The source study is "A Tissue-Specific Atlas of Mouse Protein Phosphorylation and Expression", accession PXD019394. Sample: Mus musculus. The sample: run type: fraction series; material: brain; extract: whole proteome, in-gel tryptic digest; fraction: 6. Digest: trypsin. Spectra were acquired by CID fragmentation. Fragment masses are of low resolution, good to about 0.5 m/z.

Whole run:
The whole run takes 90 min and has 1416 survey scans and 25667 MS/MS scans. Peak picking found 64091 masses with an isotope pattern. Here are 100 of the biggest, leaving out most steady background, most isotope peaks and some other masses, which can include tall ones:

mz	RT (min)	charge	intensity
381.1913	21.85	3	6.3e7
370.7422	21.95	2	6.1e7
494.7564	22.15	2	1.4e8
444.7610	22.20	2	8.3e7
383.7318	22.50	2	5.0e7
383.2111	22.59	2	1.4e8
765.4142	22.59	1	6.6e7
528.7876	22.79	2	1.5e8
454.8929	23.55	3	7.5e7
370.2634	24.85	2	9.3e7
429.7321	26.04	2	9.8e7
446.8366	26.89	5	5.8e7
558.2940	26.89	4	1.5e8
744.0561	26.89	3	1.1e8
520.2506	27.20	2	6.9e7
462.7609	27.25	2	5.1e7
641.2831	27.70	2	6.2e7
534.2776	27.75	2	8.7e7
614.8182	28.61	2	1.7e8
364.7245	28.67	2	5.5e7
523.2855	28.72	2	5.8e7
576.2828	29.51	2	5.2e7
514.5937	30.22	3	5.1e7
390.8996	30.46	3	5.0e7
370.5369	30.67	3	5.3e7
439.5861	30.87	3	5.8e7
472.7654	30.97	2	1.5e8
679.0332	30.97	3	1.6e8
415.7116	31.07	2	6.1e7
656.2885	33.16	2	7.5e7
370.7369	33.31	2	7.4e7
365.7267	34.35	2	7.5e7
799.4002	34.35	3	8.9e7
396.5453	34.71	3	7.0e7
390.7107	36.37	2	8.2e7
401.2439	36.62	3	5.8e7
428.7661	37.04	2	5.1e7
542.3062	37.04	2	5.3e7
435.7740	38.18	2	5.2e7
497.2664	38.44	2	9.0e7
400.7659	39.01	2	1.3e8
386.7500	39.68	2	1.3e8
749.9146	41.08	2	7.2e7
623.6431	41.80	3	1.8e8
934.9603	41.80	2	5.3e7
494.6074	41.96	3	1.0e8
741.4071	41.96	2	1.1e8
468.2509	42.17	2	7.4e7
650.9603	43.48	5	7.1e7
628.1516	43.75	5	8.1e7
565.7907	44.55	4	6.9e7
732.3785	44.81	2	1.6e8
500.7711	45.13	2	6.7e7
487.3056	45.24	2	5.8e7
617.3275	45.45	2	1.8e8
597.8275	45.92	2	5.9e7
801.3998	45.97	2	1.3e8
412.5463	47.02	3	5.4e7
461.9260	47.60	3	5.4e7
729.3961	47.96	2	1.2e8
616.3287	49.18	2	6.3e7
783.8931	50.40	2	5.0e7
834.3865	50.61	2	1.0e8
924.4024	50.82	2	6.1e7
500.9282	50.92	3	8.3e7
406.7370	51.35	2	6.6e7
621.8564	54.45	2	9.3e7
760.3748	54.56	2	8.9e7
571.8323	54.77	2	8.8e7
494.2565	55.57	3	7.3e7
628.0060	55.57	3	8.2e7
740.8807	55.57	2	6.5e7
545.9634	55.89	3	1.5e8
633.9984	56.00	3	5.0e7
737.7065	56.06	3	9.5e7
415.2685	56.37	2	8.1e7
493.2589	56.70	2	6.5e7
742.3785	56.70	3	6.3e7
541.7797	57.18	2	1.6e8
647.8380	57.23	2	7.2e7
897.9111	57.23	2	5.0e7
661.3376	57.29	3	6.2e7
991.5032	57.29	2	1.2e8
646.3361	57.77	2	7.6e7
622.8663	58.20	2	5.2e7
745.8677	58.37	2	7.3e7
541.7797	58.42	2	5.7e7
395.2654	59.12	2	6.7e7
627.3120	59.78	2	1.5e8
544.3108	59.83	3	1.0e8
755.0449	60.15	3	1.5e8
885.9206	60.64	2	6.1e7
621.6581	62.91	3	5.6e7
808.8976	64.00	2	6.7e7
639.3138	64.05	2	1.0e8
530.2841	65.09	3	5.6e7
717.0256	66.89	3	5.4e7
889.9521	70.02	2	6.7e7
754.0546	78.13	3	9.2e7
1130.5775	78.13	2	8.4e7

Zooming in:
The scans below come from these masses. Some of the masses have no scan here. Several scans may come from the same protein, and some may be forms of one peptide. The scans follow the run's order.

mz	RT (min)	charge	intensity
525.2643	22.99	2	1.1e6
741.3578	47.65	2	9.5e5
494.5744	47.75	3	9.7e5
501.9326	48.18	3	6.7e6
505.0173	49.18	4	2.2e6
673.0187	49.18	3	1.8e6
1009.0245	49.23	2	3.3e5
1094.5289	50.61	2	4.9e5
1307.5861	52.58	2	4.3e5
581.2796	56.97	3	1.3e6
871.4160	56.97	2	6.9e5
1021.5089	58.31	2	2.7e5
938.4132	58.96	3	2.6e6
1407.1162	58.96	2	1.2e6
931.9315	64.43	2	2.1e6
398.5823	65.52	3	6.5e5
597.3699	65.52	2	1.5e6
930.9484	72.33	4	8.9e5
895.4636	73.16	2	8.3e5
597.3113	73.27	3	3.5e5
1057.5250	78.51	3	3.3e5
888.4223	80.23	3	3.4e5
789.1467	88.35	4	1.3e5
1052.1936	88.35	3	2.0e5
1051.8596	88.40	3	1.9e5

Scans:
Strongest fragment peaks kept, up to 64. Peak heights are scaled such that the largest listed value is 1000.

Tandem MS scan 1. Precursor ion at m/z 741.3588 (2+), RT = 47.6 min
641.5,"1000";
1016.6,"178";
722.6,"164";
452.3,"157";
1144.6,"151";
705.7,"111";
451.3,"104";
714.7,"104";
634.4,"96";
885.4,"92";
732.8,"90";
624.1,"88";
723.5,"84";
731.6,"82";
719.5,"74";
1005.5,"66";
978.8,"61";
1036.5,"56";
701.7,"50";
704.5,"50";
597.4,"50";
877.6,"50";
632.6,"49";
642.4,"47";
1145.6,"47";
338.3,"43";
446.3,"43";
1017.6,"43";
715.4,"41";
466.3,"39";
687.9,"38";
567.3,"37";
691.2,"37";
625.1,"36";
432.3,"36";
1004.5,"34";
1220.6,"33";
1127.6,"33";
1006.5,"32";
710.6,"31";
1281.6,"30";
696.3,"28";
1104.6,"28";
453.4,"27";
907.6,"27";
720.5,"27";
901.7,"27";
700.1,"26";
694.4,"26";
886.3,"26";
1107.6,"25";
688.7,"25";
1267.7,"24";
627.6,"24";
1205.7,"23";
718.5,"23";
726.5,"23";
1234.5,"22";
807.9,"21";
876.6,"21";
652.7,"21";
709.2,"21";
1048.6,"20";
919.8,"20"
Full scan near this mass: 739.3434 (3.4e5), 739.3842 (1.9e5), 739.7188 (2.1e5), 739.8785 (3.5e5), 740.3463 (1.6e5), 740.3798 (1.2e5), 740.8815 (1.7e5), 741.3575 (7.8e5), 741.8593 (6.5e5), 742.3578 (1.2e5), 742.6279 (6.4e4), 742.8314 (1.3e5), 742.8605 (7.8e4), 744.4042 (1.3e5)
Explained peaks: 338.3 is b3; 446.3 is y4; 466.3 is b4; 597.4 is b5; 641.5 is y10 2+; 885.4 is y7; 886.3 is y7 iso1; 907.6 is b7; 1016.6 is y8; 1017.6 is y8 iso1; 1036.5 is b8; 1107.6 is b9; 1127.6 is y9-NH3; 1144.6 is y9; 1145.6 is y9 iso1; 1220.6 is b10; 1281.6 is y10
Proposed peptide: TVHQMFYEALDK
Estimated confidence: very strong

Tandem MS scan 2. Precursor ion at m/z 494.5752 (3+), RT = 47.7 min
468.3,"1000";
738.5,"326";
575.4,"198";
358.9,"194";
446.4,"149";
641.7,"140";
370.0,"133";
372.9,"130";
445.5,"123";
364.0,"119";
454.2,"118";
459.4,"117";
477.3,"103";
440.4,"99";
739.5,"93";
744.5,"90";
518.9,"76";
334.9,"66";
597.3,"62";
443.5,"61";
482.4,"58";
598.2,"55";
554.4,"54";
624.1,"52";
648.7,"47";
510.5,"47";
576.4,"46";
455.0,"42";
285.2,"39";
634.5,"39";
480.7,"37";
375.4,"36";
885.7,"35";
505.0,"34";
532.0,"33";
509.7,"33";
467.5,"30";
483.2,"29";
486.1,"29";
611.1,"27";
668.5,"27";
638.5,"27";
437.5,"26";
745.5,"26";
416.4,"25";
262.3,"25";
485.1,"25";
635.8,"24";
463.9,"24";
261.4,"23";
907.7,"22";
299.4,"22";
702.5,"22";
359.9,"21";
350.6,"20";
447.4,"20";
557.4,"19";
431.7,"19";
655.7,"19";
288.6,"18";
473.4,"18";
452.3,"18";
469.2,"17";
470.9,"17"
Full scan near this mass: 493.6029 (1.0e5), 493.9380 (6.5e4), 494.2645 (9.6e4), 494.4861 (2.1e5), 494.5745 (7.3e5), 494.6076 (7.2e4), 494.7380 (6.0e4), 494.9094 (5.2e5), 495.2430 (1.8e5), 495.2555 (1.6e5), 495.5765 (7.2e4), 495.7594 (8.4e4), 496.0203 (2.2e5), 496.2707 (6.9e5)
The same neutral mass as scan 1, in a different charge state and at about the same time. Shared peaks include scan 1's b5, y4 and y10 2+.
Explained peaks: 262.3 is y2; 364.0 is b6-H2O 2+; 370.0 is y6 2+; 372.9 is b6 2+; 375.4 is y3; 443.5 is y7 2+; 445.5 is b7-H2O 2+; 446.4 is y4; 447.4 is y4 iso1; 454.2 is b7 2+; 518.9 is b8 2+; 554.4 is b9 2+; 575.4 is y5; 576.4 is y5 iso1; 597.3 is b5; 611.1 is b10 2+; 641.7 is y10 2+; 668.5 is b11 2+; 738.5 is y6; 739.5 is y6 iso1; 744.5 is b6; 745.5 is b6 iso1
Proposed peptide: TVHQMFYEALDK
Estimated confidence: very strong

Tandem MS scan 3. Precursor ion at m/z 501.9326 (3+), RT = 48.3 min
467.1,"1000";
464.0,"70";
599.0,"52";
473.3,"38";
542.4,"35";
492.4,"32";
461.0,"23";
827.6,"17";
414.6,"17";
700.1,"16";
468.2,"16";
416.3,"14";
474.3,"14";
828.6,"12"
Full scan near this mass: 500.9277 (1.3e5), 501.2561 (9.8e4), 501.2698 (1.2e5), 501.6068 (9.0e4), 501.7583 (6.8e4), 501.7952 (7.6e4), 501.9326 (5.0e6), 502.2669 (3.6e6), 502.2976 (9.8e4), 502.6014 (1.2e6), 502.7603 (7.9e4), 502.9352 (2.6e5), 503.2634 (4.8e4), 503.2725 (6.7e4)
Explained peaks: none made
Proposed peptide: not identified

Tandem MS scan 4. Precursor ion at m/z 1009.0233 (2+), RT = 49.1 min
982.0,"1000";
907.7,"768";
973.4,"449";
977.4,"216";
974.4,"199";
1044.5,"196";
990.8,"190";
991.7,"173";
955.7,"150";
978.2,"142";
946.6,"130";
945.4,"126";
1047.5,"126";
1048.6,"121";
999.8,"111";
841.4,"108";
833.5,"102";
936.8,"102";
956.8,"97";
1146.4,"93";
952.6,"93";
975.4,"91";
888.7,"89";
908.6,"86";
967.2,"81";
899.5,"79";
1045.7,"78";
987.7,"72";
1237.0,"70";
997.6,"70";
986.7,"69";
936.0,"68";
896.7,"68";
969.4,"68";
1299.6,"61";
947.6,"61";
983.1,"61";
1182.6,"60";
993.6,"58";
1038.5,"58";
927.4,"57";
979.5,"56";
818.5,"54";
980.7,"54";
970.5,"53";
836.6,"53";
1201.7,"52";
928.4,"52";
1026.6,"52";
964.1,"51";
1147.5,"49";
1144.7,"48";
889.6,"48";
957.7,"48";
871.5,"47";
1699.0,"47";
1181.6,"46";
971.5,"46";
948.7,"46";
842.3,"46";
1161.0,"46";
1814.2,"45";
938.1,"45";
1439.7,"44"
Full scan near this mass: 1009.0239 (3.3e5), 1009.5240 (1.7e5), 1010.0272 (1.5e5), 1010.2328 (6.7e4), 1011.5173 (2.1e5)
Explained peaks: 836.6 is b7; 888.7 is y16 2+; 907.7 is b16 2+; 945.4 is a8 or y17 2+; 973.4 is b8; 974.4 is b8 iso1; 999.8 is prec-H2O 2+; 1026.6 is y10-H2O; 1044.5 is y10; 1045.7 is y10 iso1; 1182.6 is b10-NH3; 1439.7 is y13-NH3; 1699.0 is b15
Proposed peptide: KLYGVQFHPEVGLTEN[+0.9840]GK
Estimated confidence: strong

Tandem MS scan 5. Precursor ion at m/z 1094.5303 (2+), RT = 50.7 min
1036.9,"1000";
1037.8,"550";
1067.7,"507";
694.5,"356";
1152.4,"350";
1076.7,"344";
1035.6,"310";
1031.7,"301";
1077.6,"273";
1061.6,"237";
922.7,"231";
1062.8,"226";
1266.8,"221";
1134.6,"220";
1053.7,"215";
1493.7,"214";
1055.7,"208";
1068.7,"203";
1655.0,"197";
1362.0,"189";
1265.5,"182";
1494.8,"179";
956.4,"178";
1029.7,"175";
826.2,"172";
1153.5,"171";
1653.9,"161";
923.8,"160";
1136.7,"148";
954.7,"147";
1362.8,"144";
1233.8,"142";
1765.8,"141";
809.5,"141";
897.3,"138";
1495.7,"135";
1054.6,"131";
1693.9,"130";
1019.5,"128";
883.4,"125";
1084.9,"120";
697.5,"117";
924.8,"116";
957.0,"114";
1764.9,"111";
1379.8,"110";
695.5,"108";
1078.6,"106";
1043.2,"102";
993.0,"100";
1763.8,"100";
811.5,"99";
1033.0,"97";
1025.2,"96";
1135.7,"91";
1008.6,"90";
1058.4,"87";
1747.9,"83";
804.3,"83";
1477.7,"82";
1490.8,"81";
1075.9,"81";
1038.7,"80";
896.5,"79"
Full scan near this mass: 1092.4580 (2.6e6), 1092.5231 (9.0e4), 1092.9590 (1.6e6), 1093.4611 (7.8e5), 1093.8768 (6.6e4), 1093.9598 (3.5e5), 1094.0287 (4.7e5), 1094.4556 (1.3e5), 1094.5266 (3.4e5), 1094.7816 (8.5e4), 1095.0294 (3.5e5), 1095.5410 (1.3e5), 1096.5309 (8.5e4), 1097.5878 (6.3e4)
Explained peaks: 694.5 is y7; 695.5 is y7 iso1; 697.5 is b6; 809.5 is y8; 826.2 is b7; 883.4 is b8; 922.7 is y9; 923.8 is y9 iso1; 1035.6 is y10; 1036.9 is y20 2+; 1084.9 is prec-H2O 2+; 1134.6 is y11; 1135.7 is y11 iso1; 1152.4 is b11; 1153.5 is b11 iso1; 1233.8 is y12; 1265.5 is b12; 1362.0 is y14; 1490.8 is y15; 1493.7 is b14; 1494.8 is b14 iso1; 1653.9 is y16; 1655.0 is y16 iso1
Proposed peptide: DGSHHYEGAVVILDAGAQYGK picked at isotope +1
Estimated confidence: very strong

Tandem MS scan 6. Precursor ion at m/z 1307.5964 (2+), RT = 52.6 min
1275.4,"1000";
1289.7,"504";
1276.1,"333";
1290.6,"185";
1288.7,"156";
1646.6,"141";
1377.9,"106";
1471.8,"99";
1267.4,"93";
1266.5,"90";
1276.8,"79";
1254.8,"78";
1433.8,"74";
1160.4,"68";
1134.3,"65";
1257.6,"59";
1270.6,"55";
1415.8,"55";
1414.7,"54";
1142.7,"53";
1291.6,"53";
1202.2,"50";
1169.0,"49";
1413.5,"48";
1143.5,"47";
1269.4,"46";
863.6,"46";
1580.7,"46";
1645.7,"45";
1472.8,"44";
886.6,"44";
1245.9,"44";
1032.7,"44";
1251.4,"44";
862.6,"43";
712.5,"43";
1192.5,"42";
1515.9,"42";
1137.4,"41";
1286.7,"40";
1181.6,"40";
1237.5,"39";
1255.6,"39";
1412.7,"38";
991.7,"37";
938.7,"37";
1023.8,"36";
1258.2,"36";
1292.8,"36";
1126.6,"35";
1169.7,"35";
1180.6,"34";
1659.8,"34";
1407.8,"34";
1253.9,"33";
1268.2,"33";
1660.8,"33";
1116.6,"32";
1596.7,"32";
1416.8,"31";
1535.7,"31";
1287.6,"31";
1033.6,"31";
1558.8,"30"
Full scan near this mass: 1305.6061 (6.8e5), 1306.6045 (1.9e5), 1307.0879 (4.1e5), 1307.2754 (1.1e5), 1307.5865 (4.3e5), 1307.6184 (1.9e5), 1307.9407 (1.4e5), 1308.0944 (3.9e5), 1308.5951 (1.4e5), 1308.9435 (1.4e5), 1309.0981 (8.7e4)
Explained peaks: 712.5 is y5; 886.6 is y7; 1142.7 is b11; 1143.5 is b11 iso1; 1180.6 is y9; 1181.6 is b12-H2O; 1414.7 is y11; 1415.8 is b14-H2O; 1416.8 is b14-H2O iso1; 1433.8 is b14; 1471.8 is y12; 1472.8 is y12 iso1; 1580.7 is b15; 1659.8 is y14; 1660.8 is y14 iso1
Proposed peptide: LYAGYGLSESTGPHFM[+15.9949]SSPYNYR picked at isotope +1
Estimated confidence: strong

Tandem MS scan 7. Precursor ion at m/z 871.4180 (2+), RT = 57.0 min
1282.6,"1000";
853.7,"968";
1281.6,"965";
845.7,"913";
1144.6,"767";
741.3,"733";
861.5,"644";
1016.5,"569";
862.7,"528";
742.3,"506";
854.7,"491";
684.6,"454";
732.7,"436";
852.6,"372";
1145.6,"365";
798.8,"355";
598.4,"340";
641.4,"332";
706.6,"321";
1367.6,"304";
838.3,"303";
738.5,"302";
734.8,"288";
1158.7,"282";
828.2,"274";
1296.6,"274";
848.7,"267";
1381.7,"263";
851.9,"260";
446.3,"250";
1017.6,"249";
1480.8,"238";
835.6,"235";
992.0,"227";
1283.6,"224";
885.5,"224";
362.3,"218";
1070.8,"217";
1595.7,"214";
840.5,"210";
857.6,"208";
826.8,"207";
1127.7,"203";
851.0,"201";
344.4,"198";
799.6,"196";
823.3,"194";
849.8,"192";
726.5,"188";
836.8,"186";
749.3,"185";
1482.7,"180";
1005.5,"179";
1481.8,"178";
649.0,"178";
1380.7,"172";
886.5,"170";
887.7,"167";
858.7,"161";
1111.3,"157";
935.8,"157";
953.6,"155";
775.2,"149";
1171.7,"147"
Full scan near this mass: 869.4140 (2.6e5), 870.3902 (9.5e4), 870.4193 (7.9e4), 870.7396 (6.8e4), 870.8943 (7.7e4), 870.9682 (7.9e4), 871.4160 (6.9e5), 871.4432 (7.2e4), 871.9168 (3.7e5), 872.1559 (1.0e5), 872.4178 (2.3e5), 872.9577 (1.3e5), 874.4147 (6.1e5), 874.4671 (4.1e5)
Relative to scan 2, the neutral mass is about 260.12 Da heavier. Recurring here: scan 2's y4, y6 and y10 2+. Shifted by that mass, divided by the ion's charge: scan 2's b5 to 857.6 (b7 here), b8 2+ to 649.0 (b10 2+ here), b9 2+ to 684.6 (b11 2+ here).
Explained peaks: 344.4 is b3-H2O; 362.3 is b3; 446.3 is y4; 598.4 is b5; 641.4 is y10 2+; 649.0 is b10 2+; 684.6 is b11 2+; 726.5 is b6; 738.5 is y6; 741.3 is y12 2+ or b12 2+; 840.5 is b7-NH3; 857.6 is b7; 885.5 is y7; 1016.5 is y8; 1017.6 is y8 iso1; 1144.6 is y9; 1145.6 is y9 iso1; 1281.6 is y10; 1296.6 is b10; 1367.6 is b11; 1380.7 is y11; 1480.8 is b12; 1595.7 is b13
Proposed peptide: PYTVHQMFYEALDK
Estimated confidence: very strong

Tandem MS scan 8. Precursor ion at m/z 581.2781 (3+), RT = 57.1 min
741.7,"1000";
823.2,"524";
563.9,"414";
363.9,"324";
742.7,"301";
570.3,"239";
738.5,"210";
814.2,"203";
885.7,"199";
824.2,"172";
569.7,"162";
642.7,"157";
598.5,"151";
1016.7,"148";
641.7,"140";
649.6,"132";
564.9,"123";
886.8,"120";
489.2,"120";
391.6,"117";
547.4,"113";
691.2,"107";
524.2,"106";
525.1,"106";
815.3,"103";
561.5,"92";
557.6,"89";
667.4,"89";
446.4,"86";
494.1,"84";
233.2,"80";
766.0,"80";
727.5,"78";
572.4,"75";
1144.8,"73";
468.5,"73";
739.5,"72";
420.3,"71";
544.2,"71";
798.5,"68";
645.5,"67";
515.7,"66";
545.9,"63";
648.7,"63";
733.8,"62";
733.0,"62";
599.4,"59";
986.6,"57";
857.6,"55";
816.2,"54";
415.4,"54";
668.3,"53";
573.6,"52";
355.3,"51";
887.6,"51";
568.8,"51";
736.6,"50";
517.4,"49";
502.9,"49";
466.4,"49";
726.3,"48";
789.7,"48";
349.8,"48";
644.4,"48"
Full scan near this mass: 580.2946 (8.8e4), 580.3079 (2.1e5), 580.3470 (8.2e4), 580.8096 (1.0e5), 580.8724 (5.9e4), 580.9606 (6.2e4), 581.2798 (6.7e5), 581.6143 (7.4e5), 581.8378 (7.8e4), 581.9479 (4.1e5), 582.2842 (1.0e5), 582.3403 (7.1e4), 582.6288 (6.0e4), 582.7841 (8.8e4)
The same neutral mass as scan 7, at another charge and at about the same time. Shared peaks include that scan's b5, b7, y4, y6, y7, y8, y9 and y10 2+.
Explained peaks: 233.2 is a2; 363.9 is b6 2+; 446.4 is y4; 494.1 is b8-H2O 2+; 502.9 is b8 2+; 557.6 is y5-H2O; 563.9 is y9-H2O 2+; 598.5 is b5; 599.4 is b5 iso1; 641.7 is y10 2+; 691.2 is y11 2+; 738.5 is y6; 739.5 is y6 iso1; 741.7 is y12 2+; 798.5 is b13 2+; 814.2 is y13-H2O 2+; 823.2 is y13 2+; 857.6 is b7; 885.7 is y7; 886.8 is y7 iso1; 986.6 is b8-H2O; 1016.7 is y8; 1144.8 is y9
Proposed peptide: PYTVHQMFYEALDK
Estimated confidence: very strong

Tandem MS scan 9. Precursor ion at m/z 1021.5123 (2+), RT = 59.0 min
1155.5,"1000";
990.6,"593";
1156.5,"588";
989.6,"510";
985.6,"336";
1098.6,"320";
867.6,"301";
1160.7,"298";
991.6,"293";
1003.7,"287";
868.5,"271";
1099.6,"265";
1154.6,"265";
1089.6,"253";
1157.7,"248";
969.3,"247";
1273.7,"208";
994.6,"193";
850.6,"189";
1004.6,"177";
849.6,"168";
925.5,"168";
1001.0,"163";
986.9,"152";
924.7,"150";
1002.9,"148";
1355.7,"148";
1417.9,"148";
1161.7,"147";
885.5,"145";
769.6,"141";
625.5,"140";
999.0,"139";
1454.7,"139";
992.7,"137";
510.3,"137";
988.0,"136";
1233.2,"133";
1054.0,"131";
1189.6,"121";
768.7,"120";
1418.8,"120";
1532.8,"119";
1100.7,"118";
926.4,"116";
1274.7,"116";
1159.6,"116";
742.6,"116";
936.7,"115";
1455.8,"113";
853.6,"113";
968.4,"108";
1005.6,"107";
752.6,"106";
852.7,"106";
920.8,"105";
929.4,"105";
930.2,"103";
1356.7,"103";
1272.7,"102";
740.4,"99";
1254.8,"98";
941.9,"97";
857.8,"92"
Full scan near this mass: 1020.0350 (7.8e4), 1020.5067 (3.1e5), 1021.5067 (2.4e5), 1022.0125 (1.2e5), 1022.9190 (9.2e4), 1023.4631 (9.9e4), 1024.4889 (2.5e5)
Explained peaks: 510.3 is y4; 625.5 is y5; 740.4 is y6; 769.6 is b7; 853.6 is y7; 990.6 is y8; 991.6 is y8 iso1; 1089.6 is y9; 1160.7 is y10; 1161.7 is y10 iso1; 1189.6 is b11; 1273.7 is y11; 1274.7 is y11 iso1; 1355.7 is y12-NH3; 1356.7 is y12-NH3 iso1; 1417.9 is b13; 1418.8 is b13 iso1; 1532.8 is b14
Proposed peptide: ALNQDQVIAVHIDN[+0.9840]GFMR
Estimated confidence: very strong

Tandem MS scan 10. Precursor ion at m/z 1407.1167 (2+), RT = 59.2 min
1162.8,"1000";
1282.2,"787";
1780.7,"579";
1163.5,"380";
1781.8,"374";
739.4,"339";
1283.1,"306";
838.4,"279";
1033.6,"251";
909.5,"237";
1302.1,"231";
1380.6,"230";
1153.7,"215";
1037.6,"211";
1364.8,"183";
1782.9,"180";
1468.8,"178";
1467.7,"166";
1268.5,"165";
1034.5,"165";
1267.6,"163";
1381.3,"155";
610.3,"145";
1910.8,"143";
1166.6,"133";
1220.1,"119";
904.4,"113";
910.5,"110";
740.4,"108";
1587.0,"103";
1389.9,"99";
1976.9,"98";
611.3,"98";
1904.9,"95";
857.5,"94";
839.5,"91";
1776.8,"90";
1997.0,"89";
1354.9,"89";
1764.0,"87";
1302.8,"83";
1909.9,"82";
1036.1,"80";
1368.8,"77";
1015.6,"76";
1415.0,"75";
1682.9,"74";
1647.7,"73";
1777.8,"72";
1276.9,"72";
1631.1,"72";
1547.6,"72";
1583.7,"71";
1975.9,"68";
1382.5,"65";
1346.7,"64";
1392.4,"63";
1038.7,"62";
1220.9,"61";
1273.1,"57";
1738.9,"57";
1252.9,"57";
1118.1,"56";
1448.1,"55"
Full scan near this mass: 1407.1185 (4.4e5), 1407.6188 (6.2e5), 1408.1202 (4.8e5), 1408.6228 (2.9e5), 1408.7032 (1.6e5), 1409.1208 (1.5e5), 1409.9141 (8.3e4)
Explained peaks: 610.3 is y4; 739.4 is y5; 740.4 is y5 iso1; 838.4 is y6; 839.5 is y6 iso1; 904.4 is b8; 909.5 is y7; 910.5 is y7 iso1; 1015.6 is b9-H2O; 1033.6 is b9; 1034.5 is b9 iso1; 1037.6 is y8; 1038.7 is y8 iso1; 1153.7 is y20-H2O 2+; 1162.8 is y20 2+; 1166.6 is y9; 1220.1 is y21 2+; 1267.6 is y10; 1346.7 is b12; 1380.6 is y11; 1467.7 is y12; 1468.8 is y12 iso1; 1647.7 is b15; 1776.8 is b16; 1777.8 is b16 iso1; 1780.7 is y15; 1781.8 is y15 iso1; 1904.9 is b17; 1909.9 is y16; 1975.9 is b18; 1976.9 is b18 iso1; 1997.0 is y17
Proposed peptide: C[+57.0215]TLDPETSEPTDSLTEQAVEFC[+57.0215]QR
Estimated confidence: very strong

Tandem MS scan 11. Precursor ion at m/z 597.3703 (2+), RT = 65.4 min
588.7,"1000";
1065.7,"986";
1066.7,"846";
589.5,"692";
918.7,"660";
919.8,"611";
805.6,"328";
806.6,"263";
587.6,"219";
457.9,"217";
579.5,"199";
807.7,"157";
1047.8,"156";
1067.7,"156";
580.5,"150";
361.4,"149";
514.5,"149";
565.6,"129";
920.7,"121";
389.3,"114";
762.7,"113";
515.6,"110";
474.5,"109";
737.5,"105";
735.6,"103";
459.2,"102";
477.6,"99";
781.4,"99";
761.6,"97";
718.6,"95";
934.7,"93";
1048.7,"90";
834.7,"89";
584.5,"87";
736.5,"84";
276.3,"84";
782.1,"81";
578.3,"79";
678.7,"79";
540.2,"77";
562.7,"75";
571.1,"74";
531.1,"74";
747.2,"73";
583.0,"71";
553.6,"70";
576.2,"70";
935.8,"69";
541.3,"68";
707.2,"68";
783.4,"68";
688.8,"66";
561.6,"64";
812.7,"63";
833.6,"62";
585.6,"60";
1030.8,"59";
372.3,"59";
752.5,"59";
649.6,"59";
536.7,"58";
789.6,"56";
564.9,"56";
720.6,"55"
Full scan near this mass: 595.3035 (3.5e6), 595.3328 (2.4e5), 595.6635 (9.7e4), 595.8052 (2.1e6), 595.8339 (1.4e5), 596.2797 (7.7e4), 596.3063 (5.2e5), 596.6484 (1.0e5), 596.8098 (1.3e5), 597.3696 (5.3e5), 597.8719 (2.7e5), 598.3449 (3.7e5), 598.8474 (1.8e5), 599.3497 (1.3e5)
Explained peaks: 276.3 is b2; 361.4 is y3 or a3; 372.3 is b3-NH3; 389.3 is b3; 474.5 is y4; 579.5 is a5; 587.6 is y5; 588.7 is prec-H2O 2+; 718.6 is y6; 720.6 is b6; 805.6 is y7; 833.6 is b7; 918.7 is y8; 934.7 is b8; 935.8 is b8 iso1; 1030.8 is b9-NH3; 1047.8 is b9; 1065.7 is y9; 1066.7 is y9 iso1
Proposed peptide: KFLSMLLTLK
Estimated confidence: very strong

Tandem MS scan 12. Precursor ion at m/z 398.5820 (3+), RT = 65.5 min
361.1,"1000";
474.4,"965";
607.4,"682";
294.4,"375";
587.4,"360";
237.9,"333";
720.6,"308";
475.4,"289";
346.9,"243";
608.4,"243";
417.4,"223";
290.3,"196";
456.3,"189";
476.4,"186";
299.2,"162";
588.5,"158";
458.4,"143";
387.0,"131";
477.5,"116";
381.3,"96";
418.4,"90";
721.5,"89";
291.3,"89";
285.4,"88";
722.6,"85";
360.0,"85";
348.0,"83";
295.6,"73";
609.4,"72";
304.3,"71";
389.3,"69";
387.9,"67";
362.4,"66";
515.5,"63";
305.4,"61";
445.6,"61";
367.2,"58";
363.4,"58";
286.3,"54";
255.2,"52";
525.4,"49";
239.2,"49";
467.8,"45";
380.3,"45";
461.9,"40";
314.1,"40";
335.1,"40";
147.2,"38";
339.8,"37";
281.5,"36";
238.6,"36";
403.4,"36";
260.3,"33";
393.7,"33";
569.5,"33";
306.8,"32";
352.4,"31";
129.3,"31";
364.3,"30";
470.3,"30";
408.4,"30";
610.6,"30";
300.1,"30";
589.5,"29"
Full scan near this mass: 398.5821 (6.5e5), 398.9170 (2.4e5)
Same neutral mass as scan 11, at another charge and at about the same time. The peaks in common include scan 11's b3, b6, y4 and y5.
Explained peaks: 147.2 is y1; 237.9 is y4 2+; 260.3 is y2; 285.4 is y5-H2O 2+; 294.4 is y5 2+; 304.3 is b5 2+; 360.0 is y6 2+; 361.1 is y3 or b6 2+; 389.3 is b3; 403.4 is y7 2+; 417.4 is b7 2+; 456.3 is y4-H2O; 458.4 is b4-H2O; 474.4 is y4; 475.4 is y4 iso1; 587.4 is y5; 588.5 is y5 iso1; 607.4 is b5; 608.4 is b5 iso1; 720.6 is b6; 721.5 is b6 iso1
Proposed peptide: KFLSMLLTLK
Estimated confidence: very strong

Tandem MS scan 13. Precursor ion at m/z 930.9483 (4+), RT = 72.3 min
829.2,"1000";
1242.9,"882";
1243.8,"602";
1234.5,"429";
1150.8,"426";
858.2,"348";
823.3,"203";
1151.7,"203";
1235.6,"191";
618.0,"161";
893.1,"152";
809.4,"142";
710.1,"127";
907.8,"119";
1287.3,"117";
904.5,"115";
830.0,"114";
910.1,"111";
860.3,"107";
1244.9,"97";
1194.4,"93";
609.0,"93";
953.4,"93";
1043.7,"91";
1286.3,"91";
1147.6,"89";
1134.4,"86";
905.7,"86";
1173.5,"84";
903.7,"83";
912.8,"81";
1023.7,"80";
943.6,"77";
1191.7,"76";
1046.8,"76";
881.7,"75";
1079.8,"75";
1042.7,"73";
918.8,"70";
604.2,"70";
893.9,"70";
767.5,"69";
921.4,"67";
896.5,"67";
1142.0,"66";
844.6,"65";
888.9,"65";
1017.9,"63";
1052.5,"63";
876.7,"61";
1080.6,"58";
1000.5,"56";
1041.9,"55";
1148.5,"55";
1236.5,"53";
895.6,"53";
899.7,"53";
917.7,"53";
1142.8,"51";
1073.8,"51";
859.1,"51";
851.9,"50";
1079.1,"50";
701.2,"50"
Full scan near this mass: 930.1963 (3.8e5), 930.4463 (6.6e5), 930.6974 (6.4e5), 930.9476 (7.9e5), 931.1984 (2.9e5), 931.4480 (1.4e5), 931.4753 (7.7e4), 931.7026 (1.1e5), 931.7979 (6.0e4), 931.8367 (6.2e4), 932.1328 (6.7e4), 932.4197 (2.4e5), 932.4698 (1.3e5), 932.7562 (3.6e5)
Explained peaks: none made
Proposed peptide: no reliable match

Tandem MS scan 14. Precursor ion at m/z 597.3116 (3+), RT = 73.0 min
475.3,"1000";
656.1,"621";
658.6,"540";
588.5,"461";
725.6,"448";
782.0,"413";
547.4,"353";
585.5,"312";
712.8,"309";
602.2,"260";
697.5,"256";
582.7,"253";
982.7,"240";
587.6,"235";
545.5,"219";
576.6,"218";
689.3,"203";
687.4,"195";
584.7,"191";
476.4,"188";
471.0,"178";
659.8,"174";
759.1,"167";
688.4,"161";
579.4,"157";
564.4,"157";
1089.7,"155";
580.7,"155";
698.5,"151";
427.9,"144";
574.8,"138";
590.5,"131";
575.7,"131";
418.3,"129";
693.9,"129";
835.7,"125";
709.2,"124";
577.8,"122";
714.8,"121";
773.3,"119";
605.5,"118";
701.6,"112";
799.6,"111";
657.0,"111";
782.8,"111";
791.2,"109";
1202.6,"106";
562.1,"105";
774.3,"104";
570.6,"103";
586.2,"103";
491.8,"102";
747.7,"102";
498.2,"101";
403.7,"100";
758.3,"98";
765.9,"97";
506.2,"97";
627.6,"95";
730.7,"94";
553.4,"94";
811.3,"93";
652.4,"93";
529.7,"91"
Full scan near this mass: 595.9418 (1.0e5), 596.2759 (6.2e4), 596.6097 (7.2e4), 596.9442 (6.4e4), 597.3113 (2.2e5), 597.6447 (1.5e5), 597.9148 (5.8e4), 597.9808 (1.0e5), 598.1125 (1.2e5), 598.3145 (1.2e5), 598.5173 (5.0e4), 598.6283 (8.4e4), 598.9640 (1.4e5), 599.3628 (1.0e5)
Explained peaks: 418.3 is y3; 475.3 is y4; 476.4 is y4 iso1; 545.5 is b10 2+; 547.4 is y10 2+; 588.5 is y5; 602.2 is b11 2+; 658.6 is b12 2+; 697.5 is b6; 698.5 is b6 iso1; 701.6 is y6; 709.2 is y13 2+; 1089.7 is b10; 1202.6 is b11
Proposed peptide: MELPIISSAM[+15.9949]LIGDQR
Estimated confidence: very strong

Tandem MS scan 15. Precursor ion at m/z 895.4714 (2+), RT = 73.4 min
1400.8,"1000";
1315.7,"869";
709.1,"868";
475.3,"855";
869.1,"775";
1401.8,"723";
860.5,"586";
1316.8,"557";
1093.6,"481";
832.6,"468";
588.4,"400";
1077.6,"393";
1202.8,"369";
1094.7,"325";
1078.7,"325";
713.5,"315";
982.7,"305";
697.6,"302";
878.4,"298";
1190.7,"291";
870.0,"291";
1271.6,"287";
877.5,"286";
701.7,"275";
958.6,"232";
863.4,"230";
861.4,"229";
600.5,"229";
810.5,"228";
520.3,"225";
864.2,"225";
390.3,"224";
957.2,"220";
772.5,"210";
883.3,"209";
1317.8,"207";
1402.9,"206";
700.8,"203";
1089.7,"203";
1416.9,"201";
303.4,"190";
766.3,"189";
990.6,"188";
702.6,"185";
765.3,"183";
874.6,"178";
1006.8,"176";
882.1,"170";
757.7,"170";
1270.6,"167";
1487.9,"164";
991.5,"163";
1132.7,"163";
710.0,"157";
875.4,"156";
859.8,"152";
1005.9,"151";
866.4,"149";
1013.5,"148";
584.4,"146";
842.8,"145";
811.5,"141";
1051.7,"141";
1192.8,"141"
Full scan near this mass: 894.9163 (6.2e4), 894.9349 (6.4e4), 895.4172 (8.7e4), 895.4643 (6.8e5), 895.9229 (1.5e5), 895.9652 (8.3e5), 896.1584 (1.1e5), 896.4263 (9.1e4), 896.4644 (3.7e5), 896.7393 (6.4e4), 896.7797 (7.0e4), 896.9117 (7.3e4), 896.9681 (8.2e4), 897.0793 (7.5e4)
Same neutral mass as scan 14, at another charge and at about the same time. A modification may sit on another residue here, which would move the fragments between the two sites. Recurring here: that scan's b10, b11, y4 and y5.
Explained peaks: 303.4 is y2; 390.3 is b3; 475.3 is y4; 588.4 is y5; 600.5 is b5; 713.5 is b6; 757.7 is y14 2+; 772.5 is a7; 832.6 is y7; 958.6 is b9; 990.6 is y9; 1077.6 is y10; 1078.7 is y10 iso1; 1089.7 is b10; 1190.7 is y11; 1202.8 is b11; 1315.7 is b12; 1316.8 is b12 iso1; 1400.8 is y13; 1401.8 is y13 iso1; 1487.9 is b14
Proposed peptide: M[+15.9949]ELPIISSAMLIGDQR
Estimated confidence: strong

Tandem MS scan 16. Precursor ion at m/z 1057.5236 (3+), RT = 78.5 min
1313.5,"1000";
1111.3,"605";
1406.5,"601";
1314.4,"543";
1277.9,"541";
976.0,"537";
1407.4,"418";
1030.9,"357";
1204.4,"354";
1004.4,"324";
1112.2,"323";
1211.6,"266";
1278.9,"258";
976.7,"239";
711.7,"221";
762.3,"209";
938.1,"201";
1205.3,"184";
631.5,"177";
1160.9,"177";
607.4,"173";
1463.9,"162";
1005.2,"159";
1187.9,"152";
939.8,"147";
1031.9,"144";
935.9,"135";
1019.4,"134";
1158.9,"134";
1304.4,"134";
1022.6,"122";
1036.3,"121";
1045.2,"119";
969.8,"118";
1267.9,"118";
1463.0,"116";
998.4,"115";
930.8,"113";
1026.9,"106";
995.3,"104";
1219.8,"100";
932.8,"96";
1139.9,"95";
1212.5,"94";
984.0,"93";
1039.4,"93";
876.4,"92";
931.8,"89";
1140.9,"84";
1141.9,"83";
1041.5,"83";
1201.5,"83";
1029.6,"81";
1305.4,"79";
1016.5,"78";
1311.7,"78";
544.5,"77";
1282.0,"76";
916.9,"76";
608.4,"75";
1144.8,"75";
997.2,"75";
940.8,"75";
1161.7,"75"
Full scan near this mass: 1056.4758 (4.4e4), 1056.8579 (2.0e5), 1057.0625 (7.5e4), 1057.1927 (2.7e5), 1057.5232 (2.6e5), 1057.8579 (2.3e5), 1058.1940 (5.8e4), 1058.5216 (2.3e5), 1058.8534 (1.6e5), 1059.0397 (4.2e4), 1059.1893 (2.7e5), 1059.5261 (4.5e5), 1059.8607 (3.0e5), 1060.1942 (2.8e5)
Explained peaks: 544.5 is b4; 607.4 is y5; 608.4 is y5 iso1; 762.3 is b6 or y13 2+; 876.4 is y15 2+ or y23 3+; 939.8 is y16 2+; 976.0 is y25 3+; 1004.4 is y17 2+; 1111.3 is y19 2+; 1144.8 is b10-H2O; 1160.9 is y20 2+; 1204.4 is y21 2+; 1277.9 is y22 2+; 1282.0 is b22 2+; 1313.5 is y23 2+; 1406.5 is y24 2+
Proposed peptide: MLLWAM[+15.9949]SVTLEQNLTC[+57.0215]PSN[+0.9840]DLKPFTSR picked at isotope +1
Estimated confidence: weak
Other candidates: MLLWAM[+15.9949]SVTLEQN[+0.9840]LTC[+57.0215]PSNDLKPFTSR picked at isotope +1 [very weak]; MLLWAM[+15.9949]SVTLEQ[+0.9840]NLTC[+57.0215]PSNDLKPFTSR picked at isotope +1 [very weak]

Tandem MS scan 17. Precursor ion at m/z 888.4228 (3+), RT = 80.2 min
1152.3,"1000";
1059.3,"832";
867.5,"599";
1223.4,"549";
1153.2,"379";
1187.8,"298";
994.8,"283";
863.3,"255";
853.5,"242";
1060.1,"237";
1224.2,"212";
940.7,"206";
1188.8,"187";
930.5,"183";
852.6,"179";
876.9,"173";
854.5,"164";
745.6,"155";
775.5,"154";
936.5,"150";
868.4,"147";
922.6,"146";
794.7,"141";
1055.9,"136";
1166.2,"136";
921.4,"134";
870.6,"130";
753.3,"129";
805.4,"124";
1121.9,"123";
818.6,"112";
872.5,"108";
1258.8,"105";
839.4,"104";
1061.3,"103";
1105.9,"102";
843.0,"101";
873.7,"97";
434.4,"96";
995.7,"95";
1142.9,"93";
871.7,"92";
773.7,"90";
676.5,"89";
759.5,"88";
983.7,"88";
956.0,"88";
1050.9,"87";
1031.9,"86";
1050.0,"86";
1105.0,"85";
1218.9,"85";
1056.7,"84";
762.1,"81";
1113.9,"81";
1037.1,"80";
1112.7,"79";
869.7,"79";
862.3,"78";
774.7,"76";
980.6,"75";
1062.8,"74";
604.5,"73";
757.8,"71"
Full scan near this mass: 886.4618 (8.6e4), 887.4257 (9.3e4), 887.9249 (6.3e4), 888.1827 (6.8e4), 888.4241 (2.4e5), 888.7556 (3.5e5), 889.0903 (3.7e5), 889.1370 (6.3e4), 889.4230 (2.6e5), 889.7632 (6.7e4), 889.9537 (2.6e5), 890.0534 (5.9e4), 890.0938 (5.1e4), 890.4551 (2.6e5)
Explained peaks: 676.5 is b6 or y12-H2O 2+; 753.3 is y7; 794.7 is y14 2+; 805.4 is b7; 956.0 is b17 2+; 983.7 is y9; 994.8 is y18 2+; 1059.3 is y19 2+; 1152.3 is y20 2+; 1187.8 is y21 2+; 1223.4 is y22 2+; 1258.8 is y23 2+
Proposed peptide: FAAAWEEVGDAFEKEETFALSSTK
Estimated confidence: very strong

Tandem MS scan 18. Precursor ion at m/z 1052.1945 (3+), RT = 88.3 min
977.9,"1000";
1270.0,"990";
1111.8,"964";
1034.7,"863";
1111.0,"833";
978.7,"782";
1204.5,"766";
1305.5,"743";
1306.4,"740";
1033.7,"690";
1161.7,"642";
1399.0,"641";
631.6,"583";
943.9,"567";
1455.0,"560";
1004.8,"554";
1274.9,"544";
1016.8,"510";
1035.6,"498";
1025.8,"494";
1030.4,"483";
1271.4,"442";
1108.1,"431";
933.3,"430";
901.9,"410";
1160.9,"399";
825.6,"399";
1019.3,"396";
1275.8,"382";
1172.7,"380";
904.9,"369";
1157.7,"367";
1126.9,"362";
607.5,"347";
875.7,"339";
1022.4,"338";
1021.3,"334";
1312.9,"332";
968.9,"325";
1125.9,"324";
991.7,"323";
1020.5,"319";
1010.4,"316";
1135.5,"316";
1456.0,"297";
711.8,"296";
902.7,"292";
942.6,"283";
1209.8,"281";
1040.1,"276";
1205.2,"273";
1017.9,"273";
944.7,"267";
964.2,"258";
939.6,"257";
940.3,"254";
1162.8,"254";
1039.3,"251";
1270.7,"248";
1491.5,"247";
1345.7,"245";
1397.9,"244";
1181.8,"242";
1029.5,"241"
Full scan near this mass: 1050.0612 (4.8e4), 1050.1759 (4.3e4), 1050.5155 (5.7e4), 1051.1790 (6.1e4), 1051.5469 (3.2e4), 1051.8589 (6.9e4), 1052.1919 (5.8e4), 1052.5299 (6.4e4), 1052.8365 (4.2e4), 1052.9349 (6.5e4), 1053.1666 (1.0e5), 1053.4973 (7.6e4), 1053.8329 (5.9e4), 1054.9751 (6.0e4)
Explained peaks: 607.5 is y5; 711.8 is y12 2+; 940.3 is y16 2+; 1004.8 is y17 2+; 1029.5 is b18-H2O 2+; 1111.8 is y19 2+; 1204.5 is y21 2+; 1270.0 is y22 2+; 1305.5 is y23 2+; 1399.0 is y24 2+
Proposed peptide: MLLWAMSVTLEQNLTC[+57.0215]PSN[+0.9840]DLKPFTSR picked at isotope +1
Estimated confidence: weak
Other candidates: MLLWAMSVTLEQNLTC[+57.0215]PSNDLKPFTSR picked at isotope +2 [very weak]; MLLWAMSVTLEQN[+0.9840]LTC[+57.0215]PSNDLKPFTSR picked at isotope +1 [very weak]

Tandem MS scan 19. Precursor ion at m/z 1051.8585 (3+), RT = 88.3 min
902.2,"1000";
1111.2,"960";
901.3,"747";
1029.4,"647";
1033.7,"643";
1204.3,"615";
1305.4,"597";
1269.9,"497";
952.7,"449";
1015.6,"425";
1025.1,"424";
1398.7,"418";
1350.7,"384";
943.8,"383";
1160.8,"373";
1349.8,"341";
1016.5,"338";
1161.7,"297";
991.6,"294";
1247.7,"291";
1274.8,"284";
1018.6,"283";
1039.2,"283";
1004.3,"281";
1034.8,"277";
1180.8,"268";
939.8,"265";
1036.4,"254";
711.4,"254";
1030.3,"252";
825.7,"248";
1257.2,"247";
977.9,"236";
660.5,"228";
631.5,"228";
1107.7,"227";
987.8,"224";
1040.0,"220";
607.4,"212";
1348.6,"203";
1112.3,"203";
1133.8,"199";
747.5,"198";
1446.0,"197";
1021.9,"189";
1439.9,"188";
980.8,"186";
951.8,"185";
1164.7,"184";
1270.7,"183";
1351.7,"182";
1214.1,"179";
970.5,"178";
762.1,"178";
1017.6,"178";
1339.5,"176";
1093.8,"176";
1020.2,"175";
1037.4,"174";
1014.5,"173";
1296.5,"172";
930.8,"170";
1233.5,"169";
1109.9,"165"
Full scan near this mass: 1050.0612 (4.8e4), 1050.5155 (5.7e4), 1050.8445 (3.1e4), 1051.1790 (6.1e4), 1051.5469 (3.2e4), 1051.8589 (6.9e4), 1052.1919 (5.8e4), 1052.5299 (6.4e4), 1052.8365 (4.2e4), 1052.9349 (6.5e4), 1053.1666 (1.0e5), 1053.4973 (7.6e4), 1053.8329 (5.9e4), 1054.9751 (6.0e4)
Explained peaks: 607.4 is y5; 631.5 is y11 2+; 711.4 is y12 2+; 762.1 is y13 2+; 939.8 is y16 2+; 1033.7 is b9; 1034.8 is b9 iso1; 1039.2 is b18 2+; 1160.8 is y20 2+; 1164.7 is y10; 1204.3 is y21 2+; 1269.9 is y22 2+; 1305.4 is y23 2+; 1398.7 is y24 2+
Proposed peptide: MLLWAMSVTLEQN[+0.9840]LTC[+57.0215]PSNDLKPFTSR
Estimated confidence: weak
Other candidates: MLLWAMSVTLEQNLTC[+57.0215]PSNDLKPFTSR picked at isotope +1 [very weak]; MLLWAMSVTLEQ[+0.9840]NLTC[+57.0215]PSNDLKPFTSR [very weak]; MLLWAMSVTLEQNLTC[+57.0215]PSN[+0.9840]DLKPFTSR [very weak]

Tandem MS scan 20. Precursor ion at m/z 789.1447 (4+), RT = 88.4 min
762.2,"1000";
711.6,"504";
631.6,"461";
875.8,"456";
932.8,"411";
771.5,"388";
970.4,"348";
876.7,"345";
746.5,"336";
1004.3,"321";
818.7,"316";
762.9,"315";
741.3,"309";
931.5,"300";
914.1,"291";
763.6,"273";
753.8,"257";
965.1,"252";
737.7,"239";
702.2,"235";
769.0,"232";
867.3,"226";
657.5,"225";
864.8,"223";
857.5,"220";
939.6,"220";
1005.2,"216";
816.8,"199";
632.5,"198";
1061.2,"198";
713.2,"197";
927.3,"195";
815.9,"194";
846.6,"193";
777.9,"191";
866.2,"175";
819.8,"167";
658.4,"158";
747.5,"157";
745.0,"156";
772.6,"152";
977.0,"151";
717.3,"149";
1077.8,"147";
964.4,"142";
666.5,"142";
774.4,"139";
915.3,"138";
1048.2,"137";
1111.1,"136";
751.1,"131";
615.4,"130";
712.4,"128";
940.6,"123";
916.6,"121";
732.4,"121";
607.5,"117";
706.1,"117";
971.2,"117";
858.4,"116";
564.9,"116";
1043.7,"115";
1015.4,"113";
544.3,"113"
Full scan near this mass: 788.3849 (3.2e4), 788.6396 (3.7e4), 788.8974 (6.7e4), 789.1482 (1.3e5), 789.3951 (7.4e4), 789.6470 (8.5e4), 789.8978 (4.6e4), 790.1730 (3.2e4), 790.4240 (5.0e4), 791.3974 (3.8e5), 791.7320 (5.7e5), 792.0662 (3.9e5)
Explained peaks: 544.3 is b4; 607.5 is y5; 615.4 is b5; 711.6 is y12 2+; 741.3 is y19 3+; 746.5 is b6; 747.5 is b6 iso1; 762.2 is y13 2+; 815.9 is b14 2+; 818.7 is y14 2+; 875.8 is y15 2+; 939.6 is y16 2+; 970.4 is y25 3+; 1004.3 is y17 2+; 1111.1 is y19 2+
Proposed peptide: MLLWAMSVTLEQNLTC[+57.0215]PSNDLKPFTSR picked at isotope +1
Estimated confidence: moderate
Other candidates: MLLWAMSVTLEQNLTC[+57.0215]PSN[+0.9840]DLKPFTSR [very weak]; MLLWAMSVTLEQN[+0.9840]LTC[+57.0215]PSNDLKPFTSR [very weak]

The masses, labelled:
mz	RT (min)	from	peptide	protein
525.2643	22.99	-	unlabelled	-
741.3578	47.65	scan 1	TVHQMFYEALDK	Acsbg1
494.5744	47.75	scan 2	TVHQMFYEALDK	Acsbg1
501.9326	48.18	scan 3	unlabelled	-
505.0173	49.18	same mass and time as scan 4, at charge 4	KLYGVQFHPEVGLTEN[+0.9840]GK	Gmps
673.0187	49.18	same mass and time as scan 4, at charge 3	KLYGVQFHPEVGLTEN[+0.9840]GK	Gmps
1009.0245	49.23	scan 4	KLYGVQFHPEVGLTEN[+0.9840]GK	Gmps
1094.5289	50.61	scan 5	DGSHHYEGAVVILDAGAQYGK picked at isotope +1	Gmps
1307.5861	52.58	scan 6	LYAGYGLSESTGPHFM[+15.9949]SSPYNYR picked at isotope +1	Acsbg1
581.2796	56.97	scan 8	PYTVHQMFYEALDK	Acsbg1
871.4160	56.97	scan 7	PYTVHQMFYEALDK	Acsbg1
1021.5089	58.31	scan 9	ALNQDQVIAVHIDN[+0.9840]GFMR	Gmps
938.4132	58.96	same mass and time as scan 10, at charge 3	C[+57.0215]TLDPETSEPTDSLTEQAVEFC[+57.0215]QR	Acsbg1
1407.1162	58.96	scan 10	C[+57.0215]TLDPETSEPTDSLTEQAVEFC[+57.0215]QR	Acsbg1
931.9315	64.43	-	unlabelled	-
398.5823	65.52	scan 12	KFLSMLLTLK	Acsbg1
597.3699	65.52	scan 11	KFLSMLLTLK	Acsbg1
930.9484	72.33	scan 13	unlabelled	-
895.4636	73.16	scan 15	M[+15.9949]ELPIISSAMLIGDQR	Acsbg1
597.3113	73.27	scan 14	MELPIISSAM[+15.9949]LIGDQR	Acsbg1
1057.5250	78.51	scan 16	MLLWAM[+15.9949]SVTLEQNLTC[+57.0215]PSN[+0.9840]DLKPFTSR picked at isotope +1 (uncertain)	Acsbg1
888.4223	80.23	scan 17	FAAAWEEVGDAFEKEETFALSSTK	Copg2
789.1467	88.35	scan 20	MLLWAMSVTLEQNLTC[+57.0215]PSNDLKPFTSR picked at isotope +1 (modification uncertain)	Acsbg1
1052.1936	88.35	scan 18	MLLWAMSVTLEQNLTC[+57.0215]PSN[+0.9840]DLKPFTSR picked at isotope +1 (uncertain)	Acsbg1
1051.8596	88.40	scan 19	MLLWAMSVTLEQN[+0.9840]LTC[+57.0215]PSNDLKPFTSR (uncertain)	Acsbg1

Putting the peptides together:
- Scans 1, 2, 6, 7, 8, 10, 11, 12, 14, 15, 16, 18, 19 and 20: 7 peptides of Long-chain-fatty-acid--CoA ligase ACSBG1 (Acsbg1, Q99PU5). These scans cover residues 99-112, 397-423, 467-489 and 586-635 of its 721 residues.
- Scans 4, 5 and 9: 3 peptides of GMP synthase [glutamine-hydrolyzing] (Gmps, Q3THK7). These scans cover residues 19-39, 183-200 and 259-276 of its 693 residues.